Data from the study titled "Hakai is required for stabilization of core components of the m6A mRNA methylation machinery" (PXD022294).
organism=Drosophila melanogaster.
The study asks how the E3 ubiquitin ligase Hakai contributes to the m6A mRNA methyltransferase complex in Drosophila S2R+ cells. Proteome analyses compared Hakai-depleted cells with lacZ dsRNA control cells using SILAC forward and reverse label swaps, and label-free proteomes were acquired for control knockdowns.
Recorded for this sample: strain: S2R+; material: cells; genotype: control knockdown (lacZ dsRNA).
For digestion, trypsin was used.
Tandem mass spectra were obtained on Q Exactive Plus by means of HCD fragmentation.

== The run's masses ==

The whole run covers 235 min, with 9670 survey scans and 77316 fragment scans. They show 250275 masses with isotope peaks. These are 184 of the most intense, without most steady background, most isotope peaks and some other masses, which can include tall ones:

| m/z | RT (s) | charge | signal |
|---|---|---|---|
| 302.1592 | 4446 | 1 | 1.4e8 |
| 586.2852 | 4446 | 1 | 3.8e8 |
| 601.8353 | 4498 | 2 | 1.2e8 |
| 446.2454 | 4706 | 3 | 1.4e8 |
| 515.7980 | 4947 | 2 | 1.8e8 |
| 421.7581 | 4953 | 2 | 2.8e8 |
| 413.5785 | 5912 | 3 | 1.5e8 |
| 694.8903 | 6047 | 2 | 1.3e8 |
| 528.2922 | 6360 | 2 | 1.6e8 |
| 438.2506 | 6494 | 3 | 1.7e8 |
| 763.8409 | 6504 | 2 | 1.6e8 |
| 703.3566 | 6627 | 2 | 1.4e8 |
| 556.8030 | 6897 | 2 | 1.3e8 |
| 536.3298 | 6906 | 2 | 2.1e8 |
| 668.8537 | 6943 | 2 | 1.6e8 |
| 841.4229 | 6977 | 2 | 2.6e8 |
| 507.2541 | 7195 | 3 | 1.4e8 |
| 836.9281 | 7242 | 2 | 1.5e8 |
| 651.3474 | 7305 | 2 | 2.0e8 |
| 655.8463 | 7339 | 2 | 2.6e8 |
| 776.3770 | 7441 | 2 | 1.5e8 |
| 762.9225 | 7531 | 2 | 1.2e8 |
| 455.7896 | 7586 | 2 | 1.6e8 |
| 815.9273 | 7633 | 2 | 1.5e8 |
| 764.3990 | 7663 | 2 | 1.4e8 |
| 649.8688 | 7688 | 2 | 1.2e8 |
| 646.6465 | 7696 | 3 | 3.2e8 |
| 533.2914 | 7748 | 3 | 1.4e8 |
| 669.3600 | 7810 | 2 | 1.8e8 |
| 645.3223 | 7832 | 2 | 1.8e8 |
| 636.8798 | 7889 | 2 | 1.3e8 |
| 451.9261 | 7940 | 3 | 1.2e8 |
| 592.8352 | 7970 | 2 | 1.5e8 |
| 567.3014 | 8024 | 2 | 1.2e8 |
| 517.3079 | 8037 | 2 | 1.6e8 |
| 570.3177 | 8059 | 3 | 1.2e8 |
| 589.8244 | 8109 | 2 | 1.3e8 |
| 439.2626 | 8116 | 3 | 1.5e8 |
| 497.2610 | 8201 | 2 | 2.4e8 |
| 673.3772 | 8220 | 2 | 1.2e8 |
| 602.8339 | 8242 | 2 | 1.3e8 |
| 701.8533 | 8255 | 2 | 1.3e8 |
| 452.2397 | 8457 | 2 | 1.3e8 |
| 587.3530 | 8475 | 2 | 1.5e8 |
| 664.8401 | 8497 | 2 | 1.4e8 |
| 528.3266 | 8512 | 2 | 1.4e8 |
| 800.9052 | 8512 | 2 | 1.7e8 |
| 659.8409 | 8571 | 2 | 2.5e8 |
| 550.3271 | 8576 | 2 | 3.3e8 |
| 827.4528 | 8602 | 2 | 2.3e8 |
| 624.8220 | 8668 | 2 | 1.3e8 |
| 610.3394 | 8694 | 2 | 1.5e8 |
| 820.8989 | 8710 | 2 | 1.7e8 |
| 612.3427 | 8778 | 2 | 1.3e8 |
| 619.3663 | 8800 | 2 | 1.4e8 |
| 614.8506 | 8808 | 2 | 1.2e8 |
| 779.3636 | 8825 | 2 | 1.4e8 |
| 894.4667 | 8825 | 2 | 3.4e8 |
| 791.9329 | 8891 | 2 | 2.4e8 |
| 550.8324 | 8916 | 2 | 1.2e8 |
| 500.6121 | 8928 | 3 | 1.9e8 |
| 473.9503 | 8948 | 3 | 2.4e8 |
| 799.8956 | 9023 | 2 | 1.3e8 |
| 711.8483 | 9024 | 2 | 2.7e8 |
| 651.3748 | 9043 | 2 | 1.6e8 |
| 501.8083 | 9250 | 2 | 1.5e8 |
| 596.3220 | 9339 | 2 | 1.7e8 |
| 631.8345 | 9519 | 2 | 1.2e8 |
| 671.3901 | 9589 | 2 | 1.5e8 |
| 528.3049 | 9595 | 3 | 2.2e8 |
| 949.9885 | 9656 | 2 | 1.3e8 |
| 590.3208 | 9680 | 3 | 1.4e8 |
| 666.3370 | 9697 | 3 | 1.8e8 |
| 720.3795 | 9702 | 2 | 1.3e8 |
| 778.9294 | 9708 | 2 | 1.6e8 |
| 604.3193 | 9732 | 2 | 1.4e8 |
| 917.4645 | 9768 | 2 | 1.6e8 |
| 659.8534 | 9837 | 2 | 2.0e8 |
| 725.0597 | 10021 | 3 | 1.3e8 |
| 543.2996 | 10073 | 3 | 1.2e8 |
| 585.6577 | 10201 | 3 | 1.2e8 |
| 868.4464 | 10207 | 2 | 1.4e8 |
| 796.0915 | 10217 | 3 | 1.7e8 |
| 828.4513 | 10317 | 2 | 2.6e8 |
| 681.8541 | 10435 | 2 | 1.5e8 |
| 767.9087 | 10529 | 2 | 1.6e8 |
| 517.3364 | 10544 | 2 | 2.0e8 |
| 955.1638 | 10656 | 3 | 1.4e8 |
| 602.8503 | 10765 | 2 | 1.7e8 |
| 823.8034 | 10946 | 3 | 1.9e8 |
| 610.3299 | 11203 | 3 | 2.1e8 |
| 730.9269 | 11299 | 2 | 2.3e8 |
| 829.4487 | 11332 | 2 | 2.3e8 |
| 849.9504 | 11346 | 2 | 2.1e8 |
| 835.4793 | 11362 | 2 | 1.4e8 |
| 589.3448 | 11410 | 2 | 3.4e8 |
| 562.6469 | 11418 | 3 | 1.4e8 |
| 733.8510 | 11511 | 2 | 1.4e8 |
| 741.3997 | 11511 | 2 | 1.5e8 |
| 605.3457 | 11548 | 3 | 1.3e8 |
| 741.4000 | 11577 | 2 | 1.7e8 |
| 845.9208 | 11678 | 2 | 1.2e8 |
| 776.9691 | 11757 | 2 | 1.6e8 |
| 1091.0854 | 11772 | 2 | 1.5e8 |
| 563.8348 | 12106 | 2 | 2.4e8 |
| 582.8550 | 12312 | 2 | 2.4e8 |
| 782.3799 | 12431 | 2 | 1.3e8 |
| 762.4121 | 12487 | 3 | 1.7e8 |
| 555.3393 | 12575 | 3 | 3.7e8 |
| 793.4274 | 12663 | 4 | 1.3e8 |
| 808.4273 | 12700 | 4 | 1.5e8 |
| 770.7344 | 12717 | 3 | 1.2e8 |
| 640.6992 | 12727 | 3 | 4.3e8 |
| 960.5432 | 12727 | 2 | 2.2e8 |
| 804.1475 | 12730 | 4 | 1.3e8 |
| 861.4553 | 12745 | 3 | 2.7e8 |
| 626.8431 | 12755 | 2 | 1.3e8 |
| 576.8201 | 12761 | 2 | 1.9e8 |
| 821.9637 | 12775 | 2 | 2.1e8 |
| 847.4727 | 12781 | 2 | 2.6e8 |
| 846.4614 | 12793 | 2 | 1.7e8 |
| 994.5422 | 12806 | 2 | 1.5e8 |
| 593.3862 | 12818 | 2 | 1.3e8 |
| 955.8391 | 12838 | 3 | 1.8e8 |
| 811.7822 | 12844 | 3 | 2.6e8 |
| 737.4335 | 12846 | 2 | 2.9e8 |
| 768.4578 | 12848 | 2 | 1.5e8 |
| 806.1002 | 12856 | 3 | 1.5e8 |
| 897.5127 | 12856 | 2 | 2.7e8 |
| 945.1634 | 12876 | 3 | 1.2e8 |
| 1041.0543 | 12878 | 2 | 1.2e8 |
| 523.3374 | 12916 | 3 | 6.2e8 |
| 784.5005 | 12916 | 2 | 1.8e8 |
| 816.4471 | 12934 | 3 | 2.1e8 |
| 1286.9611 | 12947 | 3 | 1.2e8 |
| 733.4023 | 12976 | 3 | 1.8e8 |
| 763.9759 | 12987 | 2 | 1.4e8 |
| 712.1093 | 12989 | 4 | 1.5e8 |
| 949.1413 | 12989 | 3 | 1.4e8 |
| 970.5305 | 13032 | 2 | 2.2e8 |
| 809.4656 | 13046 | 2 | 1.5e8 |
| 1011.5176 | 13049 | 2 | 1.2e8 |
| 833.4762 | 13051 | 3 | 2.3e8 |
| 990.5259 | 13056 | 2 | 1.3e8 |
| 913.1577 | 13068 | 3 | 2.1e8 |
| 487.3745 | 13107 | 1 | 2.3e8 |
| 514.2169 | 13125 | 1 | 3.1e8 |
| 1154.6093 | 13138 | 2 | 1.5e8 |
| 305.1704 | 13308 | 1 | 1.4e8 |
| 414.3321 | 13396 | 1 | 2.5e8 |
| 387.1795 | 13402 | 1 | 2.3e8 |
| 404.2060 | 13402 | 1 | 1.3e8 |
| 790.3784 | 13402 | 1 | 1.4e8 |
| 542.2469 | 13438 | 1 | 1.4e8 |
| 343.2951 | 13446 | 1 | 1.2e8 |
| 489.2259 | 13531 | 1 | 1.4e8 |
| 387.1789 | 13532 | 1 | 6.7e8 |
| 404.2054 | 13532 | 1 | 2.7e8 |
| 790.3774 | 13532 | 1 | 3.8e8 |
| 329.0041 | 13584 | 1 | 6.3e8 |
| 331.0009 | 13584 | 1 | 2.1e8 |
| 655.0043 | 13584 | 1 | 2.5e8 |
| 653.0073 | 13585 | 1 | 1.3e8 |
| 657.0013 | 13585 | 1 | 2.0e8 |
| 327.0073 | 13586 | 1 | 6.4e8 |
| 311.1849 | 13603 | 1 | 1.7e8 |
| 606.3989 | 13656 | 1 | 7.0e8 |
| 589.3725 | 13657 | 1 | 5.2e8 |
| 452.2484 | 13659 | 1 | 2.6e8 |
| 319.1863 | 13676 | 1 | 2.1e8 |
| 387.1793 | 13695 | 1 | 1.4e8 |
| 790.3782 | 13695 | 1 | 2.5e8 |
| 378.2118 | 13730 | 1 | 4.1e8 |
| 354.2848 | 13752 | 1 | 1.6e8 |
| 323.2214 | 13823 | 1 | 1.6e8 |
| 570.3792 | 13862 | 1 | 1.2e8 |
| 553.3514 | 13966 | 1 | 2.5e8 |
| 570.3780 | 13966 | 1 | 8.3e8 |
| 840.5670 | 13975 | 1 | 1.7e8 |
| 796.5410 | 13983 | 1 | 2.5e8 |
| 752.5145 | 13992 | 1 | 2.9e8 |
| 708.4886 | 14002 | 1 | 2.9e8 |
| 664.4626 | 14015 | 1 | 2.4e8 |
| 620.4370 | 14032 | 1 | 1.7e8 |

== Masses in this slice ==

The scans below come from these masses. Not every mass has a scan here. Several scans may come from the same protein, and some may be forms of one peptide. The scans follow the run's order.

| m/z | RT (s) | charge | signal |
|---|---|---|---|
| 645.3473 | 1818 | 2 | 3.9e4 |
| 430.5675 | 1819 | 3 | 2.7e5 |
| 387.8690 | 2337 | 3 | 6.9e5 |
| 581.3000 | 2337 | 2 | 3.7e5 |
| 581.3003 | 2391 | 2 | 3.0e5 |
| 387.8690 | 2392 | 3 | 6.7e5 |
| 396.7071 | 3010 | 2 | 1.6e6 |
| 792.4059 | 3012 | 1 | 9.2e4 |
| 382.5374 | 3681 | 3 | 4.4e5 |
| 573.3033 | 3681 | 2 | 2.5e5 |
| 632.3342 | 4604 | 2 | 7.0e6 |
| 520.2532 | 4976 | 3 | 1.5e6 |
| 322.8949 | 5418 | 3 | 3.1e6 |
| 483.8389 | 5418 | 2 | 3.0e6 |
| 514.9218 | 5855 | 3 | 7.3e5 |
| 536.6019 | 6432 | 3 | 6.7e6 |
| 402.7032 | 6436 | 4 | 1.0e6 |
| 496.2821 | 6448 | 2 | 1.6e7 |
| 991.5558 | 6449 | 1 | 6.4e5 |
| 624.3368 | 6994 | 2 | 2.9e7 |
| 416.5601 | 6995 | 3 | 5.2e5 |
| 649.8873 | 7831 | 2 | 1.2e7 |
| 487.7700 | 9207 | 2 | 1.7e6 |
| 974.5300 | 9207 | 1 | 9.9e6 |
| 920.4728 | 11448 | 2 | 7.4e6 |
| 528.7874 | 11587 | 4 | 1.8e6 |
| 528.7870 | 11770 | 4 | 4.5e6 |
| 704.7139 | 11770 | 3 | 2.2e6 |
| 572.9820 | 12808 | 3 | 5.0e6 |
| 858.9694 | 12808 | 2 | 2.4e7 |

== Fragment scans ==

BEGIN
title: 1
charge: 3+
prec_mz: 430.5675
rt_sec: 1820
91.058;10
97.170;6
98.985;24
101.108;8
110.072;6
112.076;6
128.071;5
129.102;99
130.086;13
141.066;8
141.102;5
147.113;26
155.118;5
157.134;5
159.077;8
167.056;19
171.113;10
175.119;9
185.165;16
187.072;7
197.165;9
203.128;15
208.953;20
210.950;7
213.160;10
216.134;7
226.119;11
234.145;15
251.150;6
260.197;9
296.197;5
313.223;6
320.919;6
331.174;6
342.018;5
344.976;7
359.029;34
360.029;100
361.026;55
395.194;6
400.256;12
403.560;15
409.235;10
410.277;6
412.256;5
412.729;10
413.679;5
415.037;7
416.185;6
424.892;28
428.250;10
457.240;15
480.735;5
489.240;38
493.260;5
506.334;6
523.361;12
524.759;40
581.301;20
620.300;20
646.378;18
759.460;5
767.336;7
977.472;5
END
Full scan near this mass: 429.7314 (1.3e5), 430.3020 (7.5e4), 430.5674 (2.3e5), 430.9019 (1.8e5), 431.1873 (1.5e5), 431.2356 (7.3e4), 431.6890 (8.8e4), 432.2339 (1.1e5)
Explained peaks:
m/z 101.108: a1
m/z 129.102: y1-H2O
m/z 130.086: y1-NH3
m/z 147.113: y1
m/z 296.197: b3-NH3
m/z 313.223: b3
m/z 409.235: precursor-CH4SO(3+)
m/z 410.277: b4
m/z 424.892: precursor-NH3(3+)
m/z 457.240: y8-CH4SO(2+)
m/z 489.240: y8(2+)
m/z 506.334: b5-NH3
m/z 523.361: b5
m/z 524.759: y9(2+)
m/z 581.301: y10(2+)
m/z 620.300: y5
m/z 767.336: y6
m/z 977.472: y8
Sequences that fit:
* KLAPLM(ox)SDRDK, probability 99%

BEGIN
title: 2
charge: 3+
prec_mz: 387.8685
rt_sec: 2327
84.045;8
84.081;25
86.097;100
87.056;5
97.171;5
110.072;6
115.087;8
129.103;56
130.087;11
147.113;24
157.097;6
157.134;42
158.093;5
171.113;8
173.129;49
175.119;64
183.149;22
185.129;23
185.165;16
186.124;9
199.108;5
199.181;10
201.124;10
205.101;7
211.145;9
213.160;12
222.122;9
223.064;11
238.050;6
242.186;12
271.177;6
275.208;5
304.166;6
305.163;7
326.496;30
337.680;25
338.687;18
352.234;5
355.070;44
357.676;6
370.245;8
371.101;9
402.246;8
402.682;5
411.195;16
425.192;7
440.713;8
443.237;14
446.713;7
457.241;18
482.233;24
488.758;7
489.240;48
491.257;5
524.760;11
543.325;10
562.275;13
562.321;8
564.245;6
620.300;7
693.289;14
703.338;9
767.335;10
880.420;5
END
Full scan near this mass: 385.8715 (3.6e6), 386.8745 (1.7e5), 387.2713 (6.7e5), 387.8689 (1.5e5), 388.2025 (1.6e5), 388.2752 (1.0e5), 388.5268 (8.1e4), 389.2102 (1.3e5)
Relative to scan 1, the neutral mass is about 128.10 Da lighter. Shared peaks include scan 1's y1, y5, y6, y8(2+) and y9(2+). Shifted by that mass: that scan's b3 to 185.129 (b2 here).
Explained peaks:
m/z 84.081: immonium K-NH3
m/z 86.097: immonium L/I
m/z 129.103: y1-H2O
m/z 130.087: y1-NH3
m/z 147.113: y1
m/z 157.134: a2
m/z 185.129: b2
m/z 326.496: y8(3+)
m/z 440.713: y7(2+)
m/z 457.241: y8-CH4SO(2+)
m/z 489.240: y8(2+)
m/z 524.760: y9(2+)
m/z 620.300: y5
m/z 703.338: y6-CH4SO
m/z 767.335: y6
m/z 880.420: y7
Sequences that fit:
* LAPLM(ox)SDRDK, probability 99%

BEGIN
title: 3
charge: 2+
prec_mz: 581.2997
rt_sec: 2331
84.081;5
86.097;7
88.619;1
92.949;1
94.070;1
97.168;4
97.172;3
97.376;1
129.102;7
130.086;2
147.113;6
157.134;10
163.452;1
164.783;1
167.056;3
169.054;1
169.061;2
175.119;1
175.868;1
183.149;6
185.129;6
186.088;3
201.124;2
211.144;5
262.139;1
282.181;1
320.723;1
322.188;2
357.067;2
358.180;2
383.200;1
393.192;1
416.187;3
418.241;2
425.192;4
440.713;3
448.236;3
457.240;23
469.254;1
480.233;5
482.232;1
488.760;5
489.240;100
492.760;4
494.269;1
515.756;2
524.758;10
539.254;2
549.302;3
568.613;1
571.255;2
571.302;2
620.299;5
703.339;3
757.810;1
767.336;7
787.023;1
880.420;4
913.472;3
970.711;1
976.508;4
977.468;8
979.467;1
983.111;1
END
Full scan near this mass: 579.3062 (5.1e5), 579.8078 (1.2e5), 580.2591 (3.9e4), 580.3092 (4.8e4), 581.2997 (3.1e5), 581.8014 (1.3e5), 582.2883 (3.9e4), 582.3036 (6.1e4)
The same neutral mass as scan 2, at another charge and at about the same time. Recurring here: scan 2's b2, y1, y5, y6, y7, y7(2+), y8(2+) and y9(2+).
Explained peaks:
m/z 84.081: immonium K-NH3
m/z 86.097: immonium L/I
m/z 129.102: y1-H2O
m/z 130.086: y1-NH3
m/z 147.113: y1
m/z 157.134: a2
m/z 183.149: internal PL-CO
m/z 185.129: b2
m/z 211.144: internal PL
m/z 262.139: y2
m/z 282.181: b3
m/z 358.180: internal PLM(ox)
m/z 418.241: y3
m/z 440.713: y7(2+)
m/z 457.240: y8-CH4SO(2+)
m/z 480.233: y8-H2O(2+)
m/z 489.240: y8(2+)
m/z 492.760: y9-CH4SO(2+)
m/z 515.756: y9-H2O(2+)
m/z 524.758: y9(2+)
m/z 549.302: precursor-CH4SO(2+)
m/z 620.299: y5
m/z 703.339: y6-CH4SO
m/z 767.336: y6
m/z 880.420: y7
m/z 913.472: y8-CH4SO
m/z 977.468: y8
Sequences that fit:
* LAPLM(ox)SDRDK, probability 99%

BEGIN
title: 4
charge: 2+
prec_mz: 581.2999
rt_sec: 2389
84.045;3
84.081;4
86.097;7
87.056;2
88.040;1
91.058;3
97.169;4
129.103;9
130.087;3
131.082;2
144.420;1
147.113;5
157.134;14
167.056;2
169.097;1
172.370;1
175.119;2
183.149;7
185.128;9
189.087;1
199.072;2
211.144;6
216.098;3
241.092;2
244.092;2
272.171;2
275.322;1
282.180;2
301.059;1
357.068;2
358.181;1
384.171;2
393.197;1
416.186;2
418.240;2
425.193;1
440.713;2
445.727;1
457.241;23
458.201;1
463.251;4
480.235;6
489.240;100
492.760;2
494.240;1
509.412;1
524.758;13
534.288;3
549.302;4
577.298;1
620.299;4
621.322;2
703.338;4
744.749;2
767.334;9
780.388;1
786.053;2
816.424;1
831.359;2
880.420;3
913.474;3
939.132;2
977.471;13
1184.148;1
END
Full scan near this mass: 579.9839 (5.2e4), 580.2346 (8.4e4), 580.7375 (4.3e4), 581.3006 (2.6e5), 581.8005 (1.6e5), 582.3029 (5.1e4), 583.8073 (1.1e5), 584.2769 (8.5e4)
The same precursor as scan 3. The peaks in common include that scan's y3, y5, y6, y7, y7(2+), y8, y8(2+) and y9(2+).
Explained peaks:
m/z 84.081: immonium K-NH3
m/z 86.097: immonium L/I
m/z 88.040: immonium D
m/z 129.103: y1-H2O
m/z 130.087: y1-NH3
m/z 147.113: y1
m/z 157.134: a2
m/z 169.097: internal AP
m/z 183.149: internal PL-CO
m/z 185.128: b2
m/z 211.144: internal PL
m/z 282.180: b3
m/z 358.181: internal PLM(ox)
m/z 384.171: y6(2+)
m/z 418.240: y3
m/z 440.713: y7(2+)
m/z 457.241: y8-CH4SO(2+)
m/z 480.235: y8-H2O(2+)
m/z 489.240: y8(2+)
m/z 492.760: y9-CH4SO(2+)
m/z 524.758: y9(2+)
m/z 549.302: precursor-CH4SO(2+)
m/z 620.299: y5
m/z 703.338: y6-CH4SO
m/z 767.334: y6
m/z 816.424: y7-CH4SO
m/z 880.420: y7
m/z 913.474: y8-CH4SO
m/z 977.471: y8
Sequences that fit:
* LAPLM(ox)SDRDK, probability 99%

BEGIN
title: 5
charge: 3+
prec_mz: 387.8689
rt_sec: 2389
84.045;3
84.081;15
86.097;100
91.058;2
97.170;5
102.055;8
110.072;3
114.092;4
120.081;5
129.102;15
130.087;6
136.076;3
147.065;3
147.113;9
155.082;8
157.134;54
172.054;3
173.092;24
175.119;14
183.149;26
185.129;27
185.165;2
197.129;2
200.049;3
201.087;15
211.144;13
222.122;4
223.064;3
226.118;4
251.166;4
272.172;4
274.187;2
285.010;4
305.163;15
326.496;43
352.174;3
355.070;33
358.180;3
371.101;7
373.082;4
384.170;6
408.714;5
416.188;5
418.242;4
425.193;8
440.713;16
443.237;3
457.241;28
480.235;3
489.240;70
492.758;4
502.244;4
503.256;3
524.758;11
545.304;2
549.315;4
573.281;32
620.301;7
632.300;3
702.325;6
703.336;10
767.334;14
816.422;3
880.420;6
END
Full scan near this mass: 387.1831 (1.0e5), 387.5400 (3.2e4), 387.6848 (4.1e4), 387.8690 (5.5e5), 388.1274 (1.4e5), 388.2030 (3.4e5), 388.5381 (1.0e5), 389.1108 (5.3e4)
Same neutral mass as scan 3, in a different charge state. Recurring here: scan 3's y1, y3, y5, y6, y7, y7(2+), y8(2+) and y9(2+).
Explained peaks:
m/z 84.081: immonium K-NH3
m/z 86.097: immonium L/I
m/z 129.102: y1-H2O
m/z 130.087: y1-NH3
m/z 147.113: y1
m/z 157.134: a2
m/z 183.149: internal PL-CO
m/z 185.129: b2
m/z 211.144: internal PL
m/z 326.496: y8(3+)
m/z 352.174: y6-CH4SO(2+)
m/z 358.180: internal PLM(ox)
m/z 384.170: y6(2+)
m/z 408.714: y7-CH4SO(2+)
m/z 418.242: y3
m/z 440.713: y7(2+)
m/z 457.241: y8-CH4SO(2+)
m/z 480.235: y8-H2O(2+)
m/z 489.240: y8(2+)
m/z 492.758: y9-CH4SO(2+)
m/z 524.758: y9(2+)
m/z 620.301: y5
m/z 703.336: y6-CH4SO
m/z 767.334: y6
m/z 816.422: y7-CH4SO
m/z 880.420: y7
Sequences that fit:
* LAPLM(ox)SDRDK, probability 99%

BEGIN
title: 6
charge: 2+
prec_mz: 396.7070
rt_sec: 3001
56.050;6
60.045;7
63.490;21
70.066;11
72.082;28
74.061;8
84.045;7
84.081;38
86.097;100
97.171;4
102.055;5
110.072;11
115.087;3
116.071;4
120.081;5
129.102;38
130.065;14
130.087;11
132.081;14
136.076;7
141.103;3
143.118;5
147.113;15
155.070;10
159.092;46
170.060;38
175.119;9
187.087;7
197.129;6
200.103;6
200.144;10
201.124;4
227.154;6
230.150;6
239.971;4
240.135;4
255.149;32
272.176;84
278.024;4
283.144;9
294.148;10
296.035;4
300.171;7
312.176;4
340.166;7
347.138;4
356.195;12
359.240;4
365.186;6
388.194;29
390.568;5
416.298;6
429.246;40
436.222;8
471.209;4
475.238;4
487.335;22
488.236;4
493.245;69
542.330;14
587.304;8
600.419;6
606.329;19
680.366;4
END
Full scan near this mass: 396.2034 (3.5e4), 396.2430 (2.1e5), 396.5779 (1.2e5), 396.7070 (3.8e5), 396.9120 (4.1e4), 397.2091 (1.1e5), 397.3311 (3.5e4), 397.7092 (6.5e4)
Explained peaks:
m/z 84.081: immonium K-NH3
m/z 86.097: immonium L/I
m/z 129.102: y1-H2O
m/z 130.087: y1-NH3
m/z 147.113: y1
m/z 159.092: immonium W
m/z 200.103: internal GAA
m/z 272.176: a2
m/z 294.148: y2
m/z 300.171: b2
m/z 347.138: internal GAAM(ox)
m/z 365.186: y3
m/z 388.194: precursor-NH3(2+)
m/z 429.246: y5-CH4SO
m/z 436.222: y4
m/z 493.245: y5
m/z 542.330: y6-CH4SO
m/z 606.329: y6
Sequences that fit:
* WIGAAM(ox)K, probability 99%
Likely interfering peptide: KTEEVIALRK [z=3] - b2 230.150, y3 416.298, y4 487.335, b4 488.236, b5 587.304, y5 600.419

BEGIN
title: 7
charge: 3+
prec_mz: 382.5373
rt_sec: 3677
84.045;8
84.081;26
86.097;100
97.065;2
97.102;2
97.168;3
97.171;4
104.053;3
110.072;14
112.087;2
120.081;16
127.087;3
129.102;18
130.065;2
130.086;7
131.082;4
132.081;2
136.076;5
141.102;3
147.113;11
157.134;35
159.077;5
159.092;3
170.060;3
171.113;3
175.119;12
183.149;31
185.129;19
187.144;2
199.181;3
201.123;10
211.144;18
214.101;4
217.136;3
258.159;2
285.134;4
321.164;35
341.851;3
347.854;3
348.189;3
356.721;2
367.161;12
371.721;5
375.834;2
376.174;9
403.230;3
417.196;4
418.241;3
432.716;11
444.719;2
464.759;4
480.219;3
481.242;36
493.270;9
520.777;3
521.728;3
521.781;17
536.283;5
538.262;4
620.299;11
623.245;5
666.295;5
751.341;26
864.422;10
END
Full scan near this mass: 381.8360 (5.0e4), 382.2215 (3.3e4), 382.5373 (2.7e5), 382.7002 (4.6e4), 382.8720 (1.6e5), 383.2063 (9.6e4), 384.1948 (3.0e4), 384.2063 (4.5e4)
Relative to scan 2, the neutral mass is about 15.99 Da lighter. Shared peaks include that scan's b2, y1 and y5. Moved by the same mass, divided by the ion's charge: scan 2's y6 to 751.341, y7 to 864.422, y7(2+) to 432.716, y8(2+) to 481.242, y8(3+) to 321.164.
Explained peaks:
m/z 84.081: immonium K-NH3
m/z 86.097: immonium L/I
m/z 104.053: immonium M
m/z 112.087: immonium R-NH3
m/z 129.102: y1-H2O
m/z 130.086: y1-NH3
m/z 147.113: y1
m/z 157.134: a2
m/z 183.149: internal PL-CO
m/z 185.129: b2
m/z 211.144: internal PL
m/z 321.164: y8(3+)
m/z 376.174: y6(2+)
m/z 418.241: y3
m/z 432.716: y7(2+)
m/z 481.242: y8(2+)
m/z 620.299: y5
m/z 751.341: y6
m/z 864.422: y7
Sequences that fit:
* LAPLMSDRDK, probability 99%

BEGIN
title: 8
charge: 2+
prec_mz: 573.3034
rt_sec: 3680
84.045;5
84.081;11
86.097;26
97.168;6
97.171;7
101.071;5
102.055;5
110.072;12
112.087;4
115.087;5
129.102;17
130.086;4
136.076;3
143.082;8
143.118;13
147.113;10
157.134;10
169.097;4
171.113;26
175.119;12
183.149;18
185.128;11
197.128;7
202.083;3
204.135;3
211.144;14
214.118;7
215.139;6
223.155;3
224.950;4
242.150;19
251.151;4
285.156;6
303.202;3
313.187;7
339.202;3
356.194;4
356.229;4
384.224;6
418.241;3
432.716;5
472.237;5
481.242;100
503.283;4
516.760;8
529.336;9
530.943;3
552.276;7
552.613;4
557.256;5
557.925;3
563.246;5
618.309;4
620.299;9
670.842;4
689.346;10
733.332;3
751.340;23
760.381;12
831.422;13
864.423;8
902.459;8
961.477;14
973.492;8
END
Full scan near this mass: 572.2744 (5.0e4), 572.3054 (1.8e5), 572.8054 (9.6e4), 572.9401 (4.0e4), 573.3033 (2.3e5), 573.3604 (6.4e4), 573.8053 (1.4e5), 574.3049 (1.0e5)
Same neutral mass as scan 7, in a different charge state and at about the same time. Recurring here: scan 7's b2, y1, y3, y5, y6, y7, y7(2+) and y8(2+).
Explained peaks:
m/z 84.081: immonium K-NH3
m/z 86.097: immonium L/I
m/z 112.087: immonium R-NH3
m/z 129.102: y1-H2O
m/z 130.086: y1-NH3
m/z 147.113: y1
m/z 157.134: a2
m/z 169.097: internal AP
m/z 183.149: internal PL-CO
m/z 185.128: b2
m/z 211.144: internal PL
m/z 418.241: y3
m/z 432.716: y7(2+)
m/z 472.237: y8-H2O(2+)
m/z 481.242: y8(2+)
m/z 516.760: y9(2+)
m/z 620.299: y5
m/z 733.332: y6-H2O
m/z 751.340: y6
m/z 864.423: y7
m/z 961.477: y8
Sequences that fit:
* LAPLMSDRDK, probability 99%
Likely interfering peptide: VAAAAAADAEVGK [z=2] - b2 171.113, y2 204.135, b3 242.150, y3 303.202, b4 313.187, b5 384.224, y5 503.283, y6 618.309, y7 689.346, y8 760.381, y9 831.422, y10 902.459, y11 973.492

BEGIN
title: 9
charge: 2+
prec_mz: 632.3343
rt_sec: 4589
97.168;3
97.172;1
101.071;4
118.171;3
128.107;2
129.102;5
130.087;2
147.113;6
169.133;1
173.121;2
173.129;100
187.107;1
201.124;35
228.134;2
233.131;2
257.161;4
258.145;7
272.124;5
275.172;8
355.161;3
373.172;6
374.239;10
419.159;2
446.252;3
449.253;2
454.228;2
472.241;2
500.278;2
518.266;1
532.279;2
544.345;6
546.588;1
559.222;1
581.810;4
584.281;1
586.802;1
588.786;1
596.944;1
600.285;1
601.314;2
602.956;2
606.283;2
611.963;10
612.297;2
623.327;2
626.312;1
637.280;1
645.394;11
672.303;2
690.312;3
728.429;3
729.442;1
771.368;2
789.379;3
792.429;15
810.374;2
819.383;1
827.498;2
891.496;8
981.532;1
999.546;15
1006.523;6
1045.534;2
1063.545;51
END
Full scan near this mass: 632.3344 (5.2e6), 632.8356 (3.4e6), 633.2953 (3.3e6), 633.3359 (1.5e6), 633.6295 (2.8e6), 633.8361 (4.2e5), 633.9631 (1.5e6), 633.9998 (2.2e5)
Explained peaks:
m/z 101.071: immonium Q
m/z 129.102: y1-H2O
m/z 130.087: y1-NH3
m/z 147.113: y1
m/z 173.129: a2
m/z 201.124: b2
m/z 228.134: internal VQ
m/z 257.161: y2-H2O
m/z 258.145: b3
m/z 272.124: internal VGD
m/z 275.172: y2
m/z 355.161: b4-H2O
m/z 373.172: b4
m/z 374.239: y3
m/z 419.159: internal GDVM(ox)
m/z 446.252: y8(2+)
m/z 454.228: b5-H2O
m/z 472.241: b5
m/z 500.278: y10-CH4SO(2+)
m/z 532.279: y10(2+)
m/z 544.345: y5
m/z 581.810: y11(2+)
m/z 623.327: precursor-H2O(2+)
m/z 645.394: y6
m/z 728.429: y7-CH4SO
m/z 792.429: y7
m/z 827.498: y8-CH4SO
m/z 891.496: y8
m/z 999.546: y10-CH4SO
m/z 1006.523: y9
m/z 1045.534: y10-H2O
m/z 1063.545: y10
Sequences that fit:
* TVGDVM(ox)TGIVQK, probability 99%

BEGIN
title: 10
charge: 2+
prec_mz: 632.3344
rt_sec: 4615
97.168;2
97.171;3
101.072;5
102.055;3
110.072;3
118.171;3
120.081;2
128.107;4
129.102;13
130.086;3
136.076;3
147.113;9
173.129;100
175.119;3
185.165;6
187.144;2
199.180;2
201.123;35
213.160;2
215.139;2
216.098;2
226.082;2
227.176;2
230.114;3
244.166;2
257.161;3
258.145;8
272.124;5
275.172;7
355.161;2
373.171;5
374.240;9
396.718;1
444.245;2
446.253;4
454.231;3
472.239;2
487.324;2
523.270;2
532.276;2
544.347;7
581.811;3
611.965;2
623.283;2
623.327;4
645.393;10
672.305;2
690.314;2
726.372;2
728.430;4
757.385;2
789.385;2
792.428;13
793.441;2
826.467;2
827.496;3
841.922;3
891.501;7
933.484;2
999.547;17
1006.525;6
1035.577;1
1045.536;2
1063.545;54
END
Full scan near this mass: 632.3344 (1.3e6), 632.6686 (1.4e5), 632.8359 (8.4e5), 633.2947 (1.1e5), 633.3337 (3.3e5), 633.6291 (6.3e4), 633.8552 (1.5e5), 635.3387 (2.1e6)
Same precursor as scan 9 and at about the same time. Recurring here: scan 9's y6, y7, y8, y8(2+), y9, y10, y10(2+) and y11(2+).
Explained peaks:
m/z 101.072: immonium Q
m/z 129.102: y1-H2O
m/z 130.086: y1-NH3
m/z 147.113: y1
m/z 173.129: a2
m/z 185.165: internal IV-CO
m/z 201.123: b2
m/z 213.160: internal IV
m/z 257.161: y2-H2O
m/z 258.145: b3
m/z 272.124: internal VGD
m/z 275.172: y2
m/z 355.161: b4-H2O
m/z 373.171: b4
m/z 374.240: y3
m/z 396.718: y7(2+)
m/z 444.245: a5
m/z 446.253: y8(2+)
m/z 454.231: b5-H2O
m/z 472.239: b5
m/z 487.324: y4
m/z 523.270: y10-H2O(2+)
m/z 532.276: y10(2+)
m/z 544.347: y5
m/z 581.811: y11(2+)
m/z 623.327: precursor-H2O(2+)
m/z 645.393: y6
m/z 728.430: y7-CH4SO
m/z 792.428: y7
m/z 827.496: y8-CH4SO
m/z 891.501: y8
m/z 999.547: y10-CH4SO
m/z 1006.525: y9
m/z 1045.536: y10-H2O
m/z 1063.545: y10
Sequences that fit:
* TVGDVM(ox)TGIVQK, probability 99%

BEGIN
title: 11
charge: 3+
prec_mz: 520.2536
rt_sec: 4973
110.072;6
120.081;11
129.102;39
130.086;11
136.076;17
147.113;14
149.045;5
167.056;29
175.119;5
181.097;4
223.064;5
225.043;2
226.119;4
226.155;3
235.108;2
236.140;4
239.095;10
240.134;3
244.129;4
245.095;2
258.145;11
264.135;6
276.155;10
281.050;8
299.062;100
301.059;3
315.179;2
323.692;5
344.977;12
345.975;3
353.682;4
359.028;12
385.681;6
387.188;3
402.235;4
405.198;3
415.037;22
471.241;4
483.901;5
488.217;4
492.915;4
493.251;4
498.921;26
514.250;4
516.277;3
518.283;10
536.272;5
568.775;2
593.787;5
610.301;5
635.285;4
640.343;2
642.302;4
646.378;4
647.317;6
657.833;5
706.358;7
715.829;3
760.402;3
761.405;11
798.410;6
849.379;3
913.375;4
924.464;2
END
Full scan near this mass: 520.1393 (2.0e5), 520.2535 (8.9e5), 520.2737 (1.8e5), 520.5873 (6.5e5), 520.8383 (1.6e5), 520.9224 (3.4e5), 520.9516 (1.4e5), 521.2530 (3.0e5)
Explained peaks:
m/z 120.081: immonium F
m/z 129.102: y1-H2O
m/z 130.086: y1-NH3
m/z 136.076: immonium Y
m/z 147.113: y1
m/z 181.097: b2-CH4SO
m/z 245.095: b2
m/z 258.145: y2-H2O
m/z 276.155: y2
m/z 315.179: y5-NH3(2+)
m/z 323.692: y5(2+)
m/z 387.188: y3-H2O
m/z 405.198: y3
m/z 471.241: y11(3+)
m/z 488.217: b4
m/z 498.921: precursor-CH4SO(3+)
m/z 514.250: precursor-H2O(3+)
m/z 518.283: y4
m/z 536.272: y8(2+)
m/z 568.775: b9-H2O(2+)
m/z 593.787: y9(2+)
m/z 635.285: b5
m/z 642.302: b10(2+)
m/z 646.378: y5
m/z 657.833: y10(2+)
m/z 706.358: y11(2+)
m/z 761.405: y6
m/z 849.379: b7-CH4SO
m/z 913.375: b7
m/z 924.464: y7
Sequences that fit:
* M(ox)PKDFYDKLEEK, probability 99%
Likely interfering peptide: RPISADSAIMNPASK [z=3] - y4 402.235, y5 516.277, b6 640.343, y6 647.317, y7 760.402, b8 798.410

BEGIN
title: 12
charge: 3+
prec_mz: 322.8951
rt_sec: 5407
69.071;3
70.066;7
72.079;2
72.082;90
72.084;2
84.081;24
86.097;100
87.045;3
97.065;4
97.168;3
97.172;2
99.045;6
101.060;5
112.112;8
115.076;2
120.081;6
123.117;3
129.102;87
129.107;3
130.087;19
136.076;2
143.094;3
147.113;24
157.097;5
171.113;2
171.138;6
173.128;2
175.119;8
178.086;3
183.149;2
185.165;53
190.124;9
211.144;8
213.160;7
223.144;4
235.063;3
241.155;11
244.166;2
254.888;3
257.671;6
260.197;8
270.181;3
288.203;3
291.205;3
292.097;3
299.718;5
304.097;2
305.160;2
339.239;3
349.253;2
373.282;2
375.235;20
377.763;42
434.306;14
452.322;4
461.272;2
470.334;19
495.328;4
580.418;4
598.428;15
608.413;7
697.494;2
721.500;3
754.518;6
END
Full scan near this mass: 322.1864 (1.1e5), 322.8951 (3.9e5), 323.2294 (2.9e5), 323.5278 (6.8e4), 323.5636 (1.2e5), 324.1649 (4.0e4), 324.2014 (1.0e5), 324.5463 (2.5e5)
Explained peaks:
m/z 70.066: immonium P
m/z 72.082: immonium V
m/z 84.081: immonium K-NH3
m/z 86.097: immonium L/I
m/z 129.102: y1-H2O
m/z 130.087: y1-NH3
m/z 147.113: y1
m/z 157.097: internal GV
m/z 171.113: internal IG
m/z 183.149: internal PL-CO
m/z 185.165: a2
m/z 211.144: internal PL
m/z 213.160: b2
m/z 260.197: y2
m/z 270.181: b3
m/z 291.205: y5-NH3(2+)
m/z 299.718: y5(2+)
m/z 339.239: internal KPL
m/z 349.253: y6(2+)
m/z 373.282: y3
m/z 377.763: y7(2+)
m/z 434.306: y8(2+)
m/z 452.322: y4-H2O
m/z 470.334: y4
m/z 598.428: y5
m/z 697.494: y6
m/z 754.518: y7
Sequences that fit:
* VIGVKPLIK, probability 99%

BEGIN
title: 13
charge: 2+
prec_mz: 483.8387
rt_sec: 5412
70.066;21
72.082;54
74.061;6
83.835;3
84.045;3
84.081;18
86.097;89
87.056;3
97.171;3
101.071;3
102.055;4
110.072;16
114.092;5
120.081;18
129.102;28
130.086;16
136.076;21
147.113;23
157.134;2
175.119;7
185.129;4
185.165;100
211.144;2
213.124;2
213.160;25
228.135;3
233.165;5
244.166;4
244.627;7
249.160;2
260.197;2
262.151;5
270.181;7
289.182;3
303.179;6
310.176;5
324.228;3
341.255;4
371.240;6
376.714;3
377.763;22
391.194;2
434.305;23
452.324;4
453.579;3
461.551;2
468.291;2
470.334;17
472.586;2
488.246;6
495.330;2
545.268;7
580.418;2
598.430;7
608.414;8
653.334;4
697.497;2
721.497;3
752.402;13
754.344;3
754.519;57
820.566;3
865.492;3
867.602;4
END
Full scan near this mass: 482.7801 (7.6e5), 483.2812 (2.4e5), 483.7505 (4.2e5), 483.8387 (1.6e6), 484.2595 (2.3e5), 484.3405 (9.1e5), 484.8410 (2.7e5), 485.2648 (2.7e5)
The same neutral mass as scan 12, at another charge and at about the same time. The peaks in common include that scan's y1, y2, y4, y5, y6, y7, y7(2+) and y8(2+).
Explained peaks:
m/z 70.066: immonium P
m/z 72.082: immonium V
m/z 84.081: immonium K-NH3
m/z 86.097: immonium L/I
m/z 129.102: y1-H2O
m/z 130.086: y1-NH3
m/z 147.113: y1
m/z 185.165: a2
m/z 211.144: internal PL
m/z 213.160: b2
m/z 260.197: y2
m/z 270.181: b3
m/z 324.228: internal PLI
m/z 377.763: y7(2+)
m/z 434.305: y8(2+)
m/z 452.324: y4-H2O
m/z 470.334: y4
m/z 598.430: y5
m/z 697.497: y6
m/z 754.519: y7
m/z 820.566: b8
m/z 867.602: y8
Sequences that fit:
* VIGVKPLIK, probability 99%

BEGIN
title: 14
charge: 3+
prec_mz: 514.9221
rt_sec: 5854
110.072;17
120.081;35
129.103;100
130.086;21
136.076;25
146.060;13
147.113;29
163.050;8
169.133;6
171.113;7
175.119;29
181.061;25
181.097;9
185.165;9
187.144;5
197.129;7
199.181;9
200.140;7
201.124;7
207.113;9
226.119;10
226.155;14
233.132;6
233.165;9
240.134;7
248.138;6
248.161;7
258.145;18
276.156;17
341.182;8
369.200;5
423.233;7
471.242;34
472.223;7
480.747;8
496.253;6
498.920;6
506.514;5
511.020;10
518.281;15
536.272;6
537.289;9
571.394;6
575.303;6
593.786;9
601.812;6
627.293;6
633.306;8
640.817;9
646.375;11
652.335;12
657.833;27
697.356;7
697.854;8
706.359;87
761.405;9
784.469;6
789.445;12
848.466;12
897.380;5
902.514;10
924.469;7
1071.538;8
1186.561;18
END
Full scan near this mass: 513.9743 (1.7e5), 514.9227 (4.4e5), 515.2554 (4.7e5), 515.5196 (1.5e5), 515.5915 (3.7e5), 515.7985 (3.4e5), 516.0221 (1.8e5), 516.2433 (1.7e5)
Relative to scan 11, this peptide measures about 15.99 Da lighter. The peaks in common include scan 11's y5, y6, y7, y8(2+), y9(2+), y10(2+), y11(2+) and y11(3+). Shifted by that mass: that scan's b4 to 472.223, b7 to 897.380.
Explained peaks:
m/z 120.081: immonium F
m/z 129.103: y1-H2O
m/z 130.086: y1-NH3
m/z 136.076: immonium Y
m/z 147.113: y1
m/z 226.155: internal PK
m/z 258.145: y2-H2O
m/z 276.156: y2
m/z 341.182: internal PKD
m/z 471.242: y11(3+)
m/z 472.223: b4
m/z 518.281: y4
m/z 536.272: y8(2+)
m/z 593.786: y9(2+)
m/z 646.375: y5
m/z 657.833: y10(2+)
m/z 697.356: y11-H2O(2+)
m/z 697.854: y11-H2O(2+) 13C
m/z 706.359: y11(2+)
m/z 761.405: y6
m/z 897.380: b7
m/z 924.469: y7
m/z 1071.538: y8
m/z 1186.561: y9
Sequences that fit:
* MPKDFYDKLEEK, probability 99%

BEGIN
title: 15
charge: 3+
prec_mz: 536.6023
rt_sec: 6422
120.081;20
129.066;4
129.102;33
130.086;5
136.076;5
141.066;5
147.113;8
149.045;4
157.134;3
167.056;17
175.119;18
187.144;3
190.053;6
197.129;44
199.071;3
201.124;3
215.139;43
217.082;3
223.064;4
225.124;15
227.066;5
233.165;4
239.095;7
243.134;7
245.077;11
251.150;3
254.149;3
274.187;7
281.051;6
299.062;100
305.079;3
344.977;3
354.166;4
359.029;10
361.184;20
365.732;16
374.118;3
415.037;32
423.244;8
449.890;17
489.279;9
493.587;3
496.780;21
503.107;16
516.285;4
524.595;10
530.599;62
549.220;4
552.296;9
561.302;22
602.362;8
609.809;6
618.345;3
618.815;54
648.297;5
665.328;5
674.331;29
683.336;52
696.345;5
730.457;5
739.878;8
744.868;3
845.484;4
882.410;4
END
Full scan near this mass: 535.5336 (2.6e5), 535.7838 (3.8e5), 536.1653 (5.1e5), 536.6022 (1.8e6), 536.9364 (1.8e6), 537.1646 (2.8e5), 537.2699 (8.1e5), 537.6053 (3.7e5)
Explained peaks:
m/z 120.081: immonium F
m/z 175.119: y1
m/z 215.139: a2
m/z 217.082: internal ED-CO
m/z 225.124: b2-H2O
m/z 227.066: internal ED-H2O
m/z 243.134: b2
m/z 245.077: internal ED
m/z 354.166: b3-H2O
m/z 361.184: y3
m/z 365.732: y6(2+)
m/z 374.118: internal EDE
m/z 423.244: y7(2+)
m/z 489.279: y4
m/z 493.587: y12(3+)
m/z 496.780: y8(2+)
m/z 530.599: precursor-H2O(3+)
m/z 552.296: y9-H2O(2+)
m/z 561.302: y9(2+)
m/z 602.362: y5
m/z 609.809: y10-H2O(2+)
m/z 618.815: y10(2+)
m/z 674.331: y11-H2O(2+)
m/z 683.336: y11(2+)
m/z 730.457: y6
m/z 739.878: y12(2+)
m/z 845.484: y7
Sequences that fit:
* ELEDEFDKLKGER, probability 99%

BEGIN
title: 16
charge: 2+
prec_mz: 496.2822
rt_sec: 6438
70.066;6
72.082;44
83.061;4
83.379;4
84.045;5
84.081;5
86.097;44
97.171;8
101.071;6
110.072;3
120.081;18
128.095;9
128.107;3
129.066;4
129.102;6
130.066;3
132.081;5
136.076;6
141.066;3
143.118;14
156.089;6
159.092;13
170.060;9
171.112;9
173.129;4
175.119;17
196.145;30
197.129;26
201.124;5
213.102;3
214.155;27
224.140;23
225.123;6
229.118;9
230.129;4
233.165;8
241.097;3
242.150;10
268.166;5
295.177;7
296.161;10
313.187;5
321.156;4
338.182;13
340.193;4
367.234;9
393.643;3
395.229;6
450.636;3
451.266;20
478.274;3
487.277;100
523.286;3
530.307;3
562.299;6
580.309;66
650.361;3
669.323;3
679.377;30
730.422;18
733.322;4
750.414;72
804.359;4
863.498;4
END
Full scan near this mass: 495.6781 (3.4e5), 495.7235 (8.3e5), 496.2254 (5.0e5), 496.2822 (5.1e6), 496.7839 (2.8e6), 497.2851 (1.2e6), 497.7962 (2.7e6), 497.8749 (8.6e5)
Explained peaks:
m/z 72.082: immonium V
m/z 84.045: immonium E-H2O
m/z 86.097: immonium L/I
m/z 101.071: a1
m/z 136.076: immonium Y
m/z 143.118: internal AV-CO
m/z 171.112: internal AV
m/z 175.119: y1
m/z 201.124: internal VE-CO
m/z 214.155: a2
m/z 224.140: b2-H2O
m/z 225.123: b2-NH3
m/z 229.118: internal VE
m/z 242.150: b2
m/z 295.177: b3-H2O
m/z 296.161: b3-NH3
m/z 313.187: b3
m/z 321.156: y2-NH3
m/z 338.182: y2
m/z 340.193: y5(2+)
m/z 395.229: b4-NH3
m/z 451.266: y3
m/z 487.277: precursor-H2O(2+)
m/z 523.286: b5-H2O
m/z 562.299: y4-H2O
m/z 580.309: y4
m/z 679.377: y5
m/z 750.414: y6
m/z 863.498: y7
Sequences that fit:
* QLAVEIYR, probability 99%

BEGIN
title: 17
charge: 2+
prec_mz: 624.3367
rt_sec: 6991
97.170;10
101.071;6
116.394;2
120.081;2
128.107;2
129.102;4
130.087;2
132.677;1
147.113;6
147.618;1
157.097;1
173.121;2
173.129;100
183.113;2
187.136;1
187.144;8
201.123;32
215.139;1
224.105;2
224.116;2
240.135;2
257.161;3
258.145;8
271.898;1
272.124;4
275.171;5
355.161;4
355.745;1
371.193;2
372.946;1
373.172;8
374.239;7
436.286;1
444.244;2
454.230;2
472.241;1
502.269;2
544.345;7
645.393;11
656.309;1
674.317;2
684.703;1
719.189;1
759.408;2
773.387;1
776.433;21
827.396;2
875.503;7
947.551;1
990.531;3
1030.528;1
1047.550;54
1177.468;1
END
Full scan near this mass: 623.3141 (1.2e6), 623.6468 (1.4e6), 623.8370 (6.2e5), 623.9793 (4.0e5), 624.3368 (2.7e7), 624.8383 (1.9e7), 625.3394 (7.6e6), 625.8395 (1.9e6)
Against scan 9, this peptide measures about 16.00 Da lighter. Recurring here: scan 9's b3, b4, b5, y1, y2, y3, y5 and y6. Shifted by that mass: scan 9's y7 to 776.433, y8 to 875.503, y9 to 990.531, y10 to 1047.550.
Explained peaks:
m/z 101.071: immonium Q
m/z 129.102: y1-H2O
m/z 130.087: y1-NH3
m/z 147.113: y1
m/z 157.097: internal VG
m/z 173.129: a2
m/z 183.113: b2-H2O
m/z 201.123: b2
m/z 240.135: b3-H2O
m/z 257.161: y2-H2O
m/z 258.145: b3
m/z 272.124: internal VGD
m/z 275.171: y2
m/z 355.161: b4-H2O
m/z 371.193: internal VGDV
m/z 373.172: b4
m/z 374.239: y3
m/z 444.244: a5
m/z 454.230: b5-H2O
m/z 472.241: b5
m/z 544.345: y5
m/z 645.393: y6
m/z 759.408: y7-NH3
m/z 776.433: y7
m/z 875.503: y8
m/z 990.531: y9
m/z 1030.528: y10-NH3
m/z 1047.550: y10
Sequences that fit:
* TVGDVMTGIVQK, probability 99%

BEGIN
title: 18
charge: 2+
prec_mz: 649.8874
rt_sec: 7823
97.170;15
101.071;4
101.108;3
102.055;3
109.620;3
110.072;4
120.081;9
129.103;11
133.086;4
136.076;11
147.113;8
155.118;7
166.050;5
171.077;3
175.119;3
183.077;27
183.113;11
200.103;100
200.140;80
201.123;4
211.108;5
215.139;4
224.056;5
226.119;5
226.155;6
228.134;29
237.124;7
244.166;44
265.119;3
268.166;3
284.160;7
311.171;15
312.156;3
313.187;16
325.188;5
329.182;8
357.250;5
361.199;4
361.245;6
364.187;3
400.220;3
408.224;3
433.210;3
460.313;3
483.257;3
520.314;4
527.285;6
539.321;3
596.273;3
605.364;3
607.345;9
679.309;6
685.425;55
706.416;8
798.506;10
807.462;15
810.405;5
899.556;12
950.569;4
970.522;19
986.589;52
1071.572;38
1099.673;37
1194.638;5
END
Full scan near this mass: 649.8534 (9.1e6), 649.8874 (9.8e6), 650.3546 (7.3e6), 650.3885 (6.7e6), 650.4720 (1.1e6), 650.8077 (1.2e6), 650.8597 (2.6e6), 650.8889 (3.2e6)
Explained peaks:
m/z 101.071: immonium Q
m/z 101.108: immonium K
m/z 129.103: y1-H2O
m/z 147.113: y1
m/z 183.077: b2-NH3
m/z 183.113: internal IS-H2O
m/z 200.103: b2
m/z 201.123: internal IS
m/z 215.139: internal TL
m/z 226.119: internal PQ
m/z 313.187: b3
m/z 325.188: internal PQV
m/z 361.245: y3
m/z 400.220: b4
m/z 460.313: y4
m/z 483.257: b5-H2O
m/z 539.321: internal PQVTL
m/z 605.364: y11-H2O(2+)
m/z 685.425: y6
m/z 798.506: y7
m/z 899.556: y8
m/z 986.589: y9
m/z 1099.673: y10
Sequences that fit:
* AQISTLPQVTLK, probability 99%
Likely interfering peptide: NLTYTVSYIPK [z=2] - b2 228.134, y2 244.166, b3 329.182, y3 357.250, y4 520.314, y5 607.345, y6 706.416, y7 807.462, y8 970.522, y9 1071.572

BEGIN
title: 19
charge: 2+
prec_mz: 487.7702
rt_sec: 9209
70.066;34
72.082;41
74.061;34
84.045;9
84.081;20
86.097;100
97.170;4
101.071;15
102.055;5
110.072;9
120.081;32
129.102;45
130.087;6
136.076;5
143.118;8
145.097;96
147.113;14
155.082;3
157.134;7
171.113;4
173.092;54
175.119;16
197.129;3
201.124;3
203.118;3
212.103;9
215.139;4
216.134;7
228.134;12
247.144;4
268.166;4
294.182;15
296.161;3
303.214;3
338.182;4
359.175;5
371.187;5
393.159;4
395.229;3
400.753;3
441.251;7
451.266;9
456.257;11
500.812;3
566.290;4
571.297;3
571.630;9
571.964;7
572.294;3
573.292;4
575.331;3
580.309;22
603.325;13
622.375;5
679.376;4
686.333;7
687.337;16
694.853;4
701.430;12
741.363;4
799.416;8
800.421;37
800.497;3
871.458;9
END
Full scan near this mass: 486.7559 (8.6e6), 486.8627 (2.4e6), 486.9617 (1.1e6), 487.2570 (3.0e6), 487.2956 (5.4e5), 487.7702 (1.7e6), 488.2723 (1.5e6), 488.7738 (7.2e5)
Compared with scan 16, this peptide measures about 17.02 Da lighter. Recurring here: that scan's y1, y2, y3, y4 and y5. Shifted by that mass: that scan's b3 to 296.161.
Explained peaks:
m/z 72.082: immonium V
m/z 84.045: a1
m/z 86.097: immonium L/I
m/z 101.071: immonium Q
m/z 102.055: immonium E
m/z 136.076: immonium Y
m/z 175.119: y1
m/z 197.129: a2
m/z 268.166: a3
m/z 296.161: b3
m/z 338.182: y2
m/z 395.229: b4
m/z 451.266: y3
m/z 580.309: y4
m/z 679.376: y5
m/z 800.421: b7
Sequences that fit:
* (pyro)-QLAVEIYR, probability 95%
Likely interfering peptide: TALNMFFK [z=2] - y1 147.113, b2 173.092, y2 294.182, y3 441.251, y4 572.294, y5 686.333, y6 799.416

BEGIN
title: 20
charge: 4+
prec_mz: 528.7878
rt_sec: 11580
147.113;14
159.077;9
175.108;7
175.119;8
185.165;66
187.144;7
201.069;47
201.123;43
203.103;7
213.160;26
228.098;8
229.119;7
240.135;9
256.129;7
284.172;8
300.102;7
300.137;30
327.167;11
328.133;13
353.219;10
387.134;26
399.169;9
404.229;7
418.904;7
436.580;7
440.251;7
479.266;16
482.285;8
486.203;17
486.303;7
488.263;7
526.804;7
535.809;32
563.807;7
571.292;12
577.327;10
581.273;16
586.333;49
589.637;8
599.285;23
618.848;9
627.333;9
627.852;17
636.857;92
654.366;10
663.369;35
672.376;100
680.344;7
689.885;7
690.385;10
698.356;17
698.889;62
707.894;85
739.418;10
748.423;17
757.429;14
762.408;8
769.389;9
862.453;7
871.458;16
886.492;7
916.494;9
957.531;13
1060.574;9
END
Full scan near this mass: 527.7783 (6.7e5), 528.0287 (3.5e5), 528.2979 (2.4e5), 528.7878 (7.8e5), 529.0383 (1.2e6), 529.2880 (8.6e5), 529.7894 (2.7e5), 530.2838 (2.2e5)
Explained peaks:
m/z 147.113: y1
m/z 159.077: internal SA
m/z 175.108: internal TT-CO
m/z 185.165: a2
m/z 203.103: internal TT
m/z 213.160: b2
m/z 284.172: y2
m/z 300.102: internal AC(nem)
m/z 300.137: internal C(nem)V-CO
m/z 328.133: internal C(nem)V
m/z 353.219: b4-H2O
m/z 387.134: internal SAC(nem)
m/z 399.169: internal AC(nem)V
m/z 479.266: y8(2+)
m/z 486.203: internal VSAC(nem)
m/z 488.263: y4
m/z 526.804: y9-H2O(2+)
m/z 535.809: y9(2+)
m/z 571.292: a5
m/z 577.327: y10-H2O(2+)
m/z 581.273: b5-H2O
m/z 586.333: y10(2+)
m/z 599.285: b5
m/z 627.852: y11-H2O(2+)
m/z 636.857: y11(2+)
m/z 663.369: y12-H2O(2+)
m/z 672.376: y12(2+)
m/z 680.344: b6-H2O
m/z 698.356: b6
m/z 698.889: y13-H2O(2+)
m/z 707.894: y13(2+)
m/z 739.418: b14-H2O(2+)
m/z 748.423: b14(2+)
m/z 757.429: y14(2+)
m/z 769.389: b7
m/z 862.453: y15-H2O(2+)
m/z 871.458: y15(2+)
m/z 886.492: y7
m/z 957.531: y8
Sequences that fit:
* IVSAC(nem)VAATTLALREFGHK, probability 99%

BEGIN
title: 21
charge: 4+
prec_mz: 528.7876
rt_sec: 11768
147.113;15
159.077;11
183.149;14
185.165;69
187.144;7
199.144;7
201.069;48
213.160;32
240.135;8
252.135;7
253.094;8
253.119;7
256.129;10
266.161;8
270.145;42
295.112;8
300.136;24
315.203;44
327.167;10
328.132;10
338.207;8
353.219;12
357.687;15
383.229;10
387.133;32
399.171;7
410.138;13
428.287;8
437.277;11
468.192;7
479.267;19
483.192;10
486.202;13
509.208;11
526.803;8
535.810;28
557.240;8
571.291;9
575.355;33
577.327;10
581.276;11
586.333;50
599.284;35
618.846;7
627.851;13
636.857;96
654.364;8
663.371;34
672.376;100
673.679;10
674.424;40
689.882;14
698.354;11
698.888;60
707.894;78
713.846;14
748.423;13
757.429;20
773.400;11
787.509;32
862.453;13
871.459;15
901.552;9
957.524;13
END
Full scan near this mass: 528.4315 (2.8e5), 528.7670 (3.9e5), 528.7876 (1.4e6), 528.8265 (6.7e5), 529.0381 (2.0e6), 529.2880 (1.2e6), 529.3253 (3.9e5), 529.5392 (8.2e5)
The same precursor as scan 20, but 3 min later. The peaks in common include that scan's y8(2+), y9(2+), y10(2+), y11(2+), y12(2+), y13(2+), y14(2+) and y15(2+).
Explained peaks:
m/z 147.113: y1
m/z 159.077: internal SA
m/z 185.165: a2
m/z 213.160: b2
m/z 266.161: y2-H2O
m/z 300.136: internal C(nem)V-CO
m/z 328.132: internal C(nem)V
m/z 353.219: b4-H2O
m/z 387.133: internal SAC(nem)
m/z 399.171: internal AC(nem)V
m/z 479.267: y8(2+)
m/z 486.202: internal VSAC(nem)
m/z 526.803: y9-H2O(2+)
m/z 535.810: y9(2+)
m/z 571.291: a5
m/z 577.327: y10-H2O(2+)
m/z 581.276: b5-H2O
m/z 586.333: y10(2+)
m/z 599.284: b5
m/z 627.851: y11-H2O(2+)
m/z 636.857: y11(2+)
m/z 663.371: y12-H2O(2+)
m/z 672.376: y12(2+)
m/z 698.354: b6
m/z 698.888: y13-H2O(2+)
m/z 707.894: y13(2+)
m/z 748.423: b14(2+)
m/z 757.429: y14(2+)
m/z 773.400: y6
m/z 862.453: y15-H2O(2+)
m/z 871.459: y15(2+)
m/z 957.524: y8
Sequences that fit:
* IVSAC(nem)VAATTLALREFGHK, probability 99%

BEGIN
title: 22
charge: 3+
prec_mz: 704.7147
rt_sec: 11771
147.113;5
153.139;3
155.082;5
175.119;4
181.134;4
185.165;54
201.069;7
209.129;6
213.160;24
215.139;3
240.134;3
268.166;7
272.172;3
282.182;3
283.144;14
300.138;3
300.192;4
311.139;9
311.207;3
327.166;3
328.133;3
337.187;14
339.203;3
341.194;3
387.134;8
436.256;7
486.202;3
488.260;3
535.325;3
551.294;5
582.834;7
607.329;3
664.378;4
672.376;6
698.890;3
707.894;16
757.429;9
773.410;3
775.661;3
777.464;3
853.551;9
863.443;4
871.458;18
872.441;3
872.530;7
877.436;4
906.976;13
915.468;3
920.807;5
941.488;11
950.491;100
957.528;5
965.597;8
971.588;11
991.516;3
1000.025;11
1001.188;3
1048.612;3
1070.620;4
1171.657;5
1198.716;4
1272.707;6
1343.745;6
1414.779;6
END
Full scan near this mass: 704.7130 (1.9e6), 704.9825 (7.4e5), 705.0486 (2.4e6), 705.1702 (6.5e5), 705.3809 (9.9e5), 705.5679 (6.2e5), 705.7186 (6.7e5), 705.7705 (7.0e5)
Same neutral mass as scan 20, at another charge, but 3 min later. Recurring here: scan 20's b2, y1, y4, y8, y12(2+), y13(2+), y14(2+) and y15(2+).
Explained peaks:
m/z 147.113: y1
m/z 185.165: a2
m/z 213.160: b2
m/z 215.139: internal TL
m/z 282.182: b3-H2O
m/z 300.138: internal C(nem)V-CO
m/z 300.192: b3
m/z 328.133: internal C(nem)V
m/z 341.194: y3
m/z 387.134: internal SAC(nem)
m/z 486.202: internal VSAC(nem)
m/z 488.260: y4
m/z 672.376: y12(2+)
m/z 698.890: y13-H2O(2+)
m/z 707.894: y13(2+)
m/z 757.429: y14(2+)
m/z 773.410: y6
m/z 871.458: y15(2+)
m/z 906.976: y16(2+)
m/z 950.491: y17(2+)
m/z 957.528: y8
m/z 991.516: y18-NH3(2+)
m/z 1000.025: y18(2+)
m/z 1070.620: y9
m/z 1171.657: y10
m/z 1272.707: y11
m/z 1343.745: y12
m/z 1414.779: y13
Sequences that fit:
* IVSAC(nem)VAATTLALREFGHK, probability 99%

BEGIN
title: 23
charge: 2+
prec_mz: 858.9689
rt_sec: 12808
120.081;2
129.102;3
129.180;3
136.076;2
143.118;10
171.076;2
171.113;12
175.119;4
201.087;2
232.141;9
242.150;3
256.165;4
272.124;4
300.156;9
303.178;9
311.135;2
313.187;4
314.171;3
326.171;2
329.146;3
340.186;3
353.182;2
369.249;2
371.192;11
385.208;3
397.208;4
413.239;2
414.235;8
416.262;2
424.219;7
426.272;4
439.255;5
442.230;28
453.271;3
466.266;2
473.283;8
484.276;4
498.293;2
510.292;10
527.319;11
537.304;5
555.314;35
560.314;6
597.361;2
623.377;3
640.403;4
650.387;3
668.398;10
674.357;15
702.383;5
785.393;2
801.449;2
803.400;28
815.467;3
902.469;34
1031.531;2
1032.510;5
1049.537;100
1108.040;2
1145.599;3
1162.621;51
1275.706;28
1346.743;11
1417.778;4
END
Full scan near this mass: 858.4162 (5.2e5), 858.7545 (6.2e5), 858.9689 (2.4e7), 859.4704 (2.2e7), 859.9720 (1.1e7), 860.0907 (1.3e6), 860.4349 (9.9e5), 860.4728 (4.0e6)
Explained peaks:
m/z 120.081: immonium F
m/z 143.118: a2
m/z 171.113: b2
m/z 175.119: y1
m/z 201.087: internal EA
m/z 232.141: y2
m/z 242.150: internal GLA
m/z 256.165: internal AAL
m/z 272.124: internal EAA
m/z 300.156: b3
m/z 303.178: y3
m/z 314.171: internal LEA
m/z 353.182: b4-H2O
m/z 369.249: internal AALI
m/z 371.192: b4
m/z 385.208: internal LEAA
m/z 414.235: a5
m/z 416.262: y4
m/z 424.219: b5-H2O
m/z 442.230: b5
m/z 473.283: y5
m/z 527.319: a6
m/z 537.304: b6-H2O
m/z 555.314: b6
m/z 560.314: y6
m/z 640.403: a7
m/z 650.387: b7-H2O
m/z 668.398: b7
m/z 674.357: y7
m/z 785.393: y8-H2O
m/z 803.400: y8
m/z 815.467: b8
m/z 902.469: y9
m/z 1031.531: y10-H2O
m/z 1032.510: y10-NH3
m/z 1049.537: y10
m/z 1145.599: y11-NH3
m/z 1162.621: y11
m/z 1275.706: y12
m/z 1346.743: y13
m/z 1417.778: y14
Sequences that fit:
* GLEAALIFVENSGLAGR, probability 99%

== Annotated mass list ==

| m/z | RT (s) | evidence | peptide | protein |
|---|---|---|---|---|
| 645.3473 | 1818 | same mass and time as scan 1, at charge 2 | KLAPLM(ox)SDRDK | msps |
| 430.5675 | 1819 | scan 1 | KLAPLM(ox)SDRDK | msps |
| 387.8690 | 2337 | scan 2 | LAPLM(ox)SDRDK | msps |
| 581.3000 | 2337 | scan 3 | LAPLM(ox)SDRDK | msps |
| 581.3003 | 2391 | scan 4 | LAPLM(ox)SDRDK | msps |
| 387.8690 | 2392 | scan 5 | LAPLM(ox)SDRDK | msps |
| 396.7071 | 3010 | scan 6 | WIGAAM(ox)K | msps |
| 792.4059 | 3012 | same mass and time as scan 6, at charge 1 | WIGAAM(ox)K | msps |
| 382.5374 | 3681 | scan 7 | LAPLMSDRDK | msps |
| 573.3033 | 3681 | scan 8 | LAPLMSDRDK | msps |
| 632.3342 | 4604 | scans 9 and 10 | TVGDVM(ox)TGIVQK | msps |
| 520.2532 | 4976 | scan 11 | M(ox)PKDFYDKLEEK | msps |
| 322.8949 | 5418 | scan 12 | VIGVKPLIK | msps |
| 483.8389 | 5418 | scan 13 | VIGVKPLIK | msps |
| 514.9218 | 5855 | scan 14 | MPKDFYDKLEEK | msps |
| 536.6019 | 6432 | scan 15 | ELEDEFDKLKGER | msps |
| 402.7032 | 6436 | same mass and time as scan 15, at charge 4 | ELEDEFDKLKGER | msps |
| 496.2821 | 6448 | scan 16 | QLAVEIYR | msps |
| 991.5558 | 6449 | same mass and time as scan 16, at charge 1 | QLAVEIYR | msps |
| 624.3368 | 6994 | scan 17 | TVGDVMTGIVQK | msps |
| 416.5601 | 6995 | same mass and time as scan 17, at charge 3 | TVGDVMTGIVQK | msps |
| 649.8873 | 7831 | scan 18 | AQISTLPQVTLK | msps |
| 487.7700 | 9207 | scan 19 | (pyro)-QLAVEIYR | msps |
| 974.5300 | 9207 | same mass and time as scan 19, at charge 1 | (pyro)-QLAVEIYR | msps |
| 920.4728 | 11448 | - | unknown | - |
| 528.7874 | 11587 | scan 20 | IVSAC(nem)VAATTLALREFGHK | msps |
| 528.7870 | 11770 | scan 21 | IVSAC(nem)VAATTLALREFGHK | msps |
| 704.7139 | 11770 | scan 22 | IVSAC(nem)VAATTLALREFGHK | msps |
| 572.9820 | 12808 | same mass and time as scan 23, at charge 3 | GLEAALIFVENSGLAGR | msps |
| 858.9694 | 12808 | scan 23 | GLEAALIFVENSGLAGR | msps |

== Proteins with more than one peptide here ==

- Scans 1, 2, 3, 4, 5, 6, 7, 8, 9, 10, 11, 12, 13, 14, 15, 16, 17, 18, 19, 20, 21, 22 and 23: 11 peptides of Protein mini spindles (msps, Q9VEZ3). These scans cover residues 68-96, 140-178, 186-225 and 279-290 of its 2042 residues.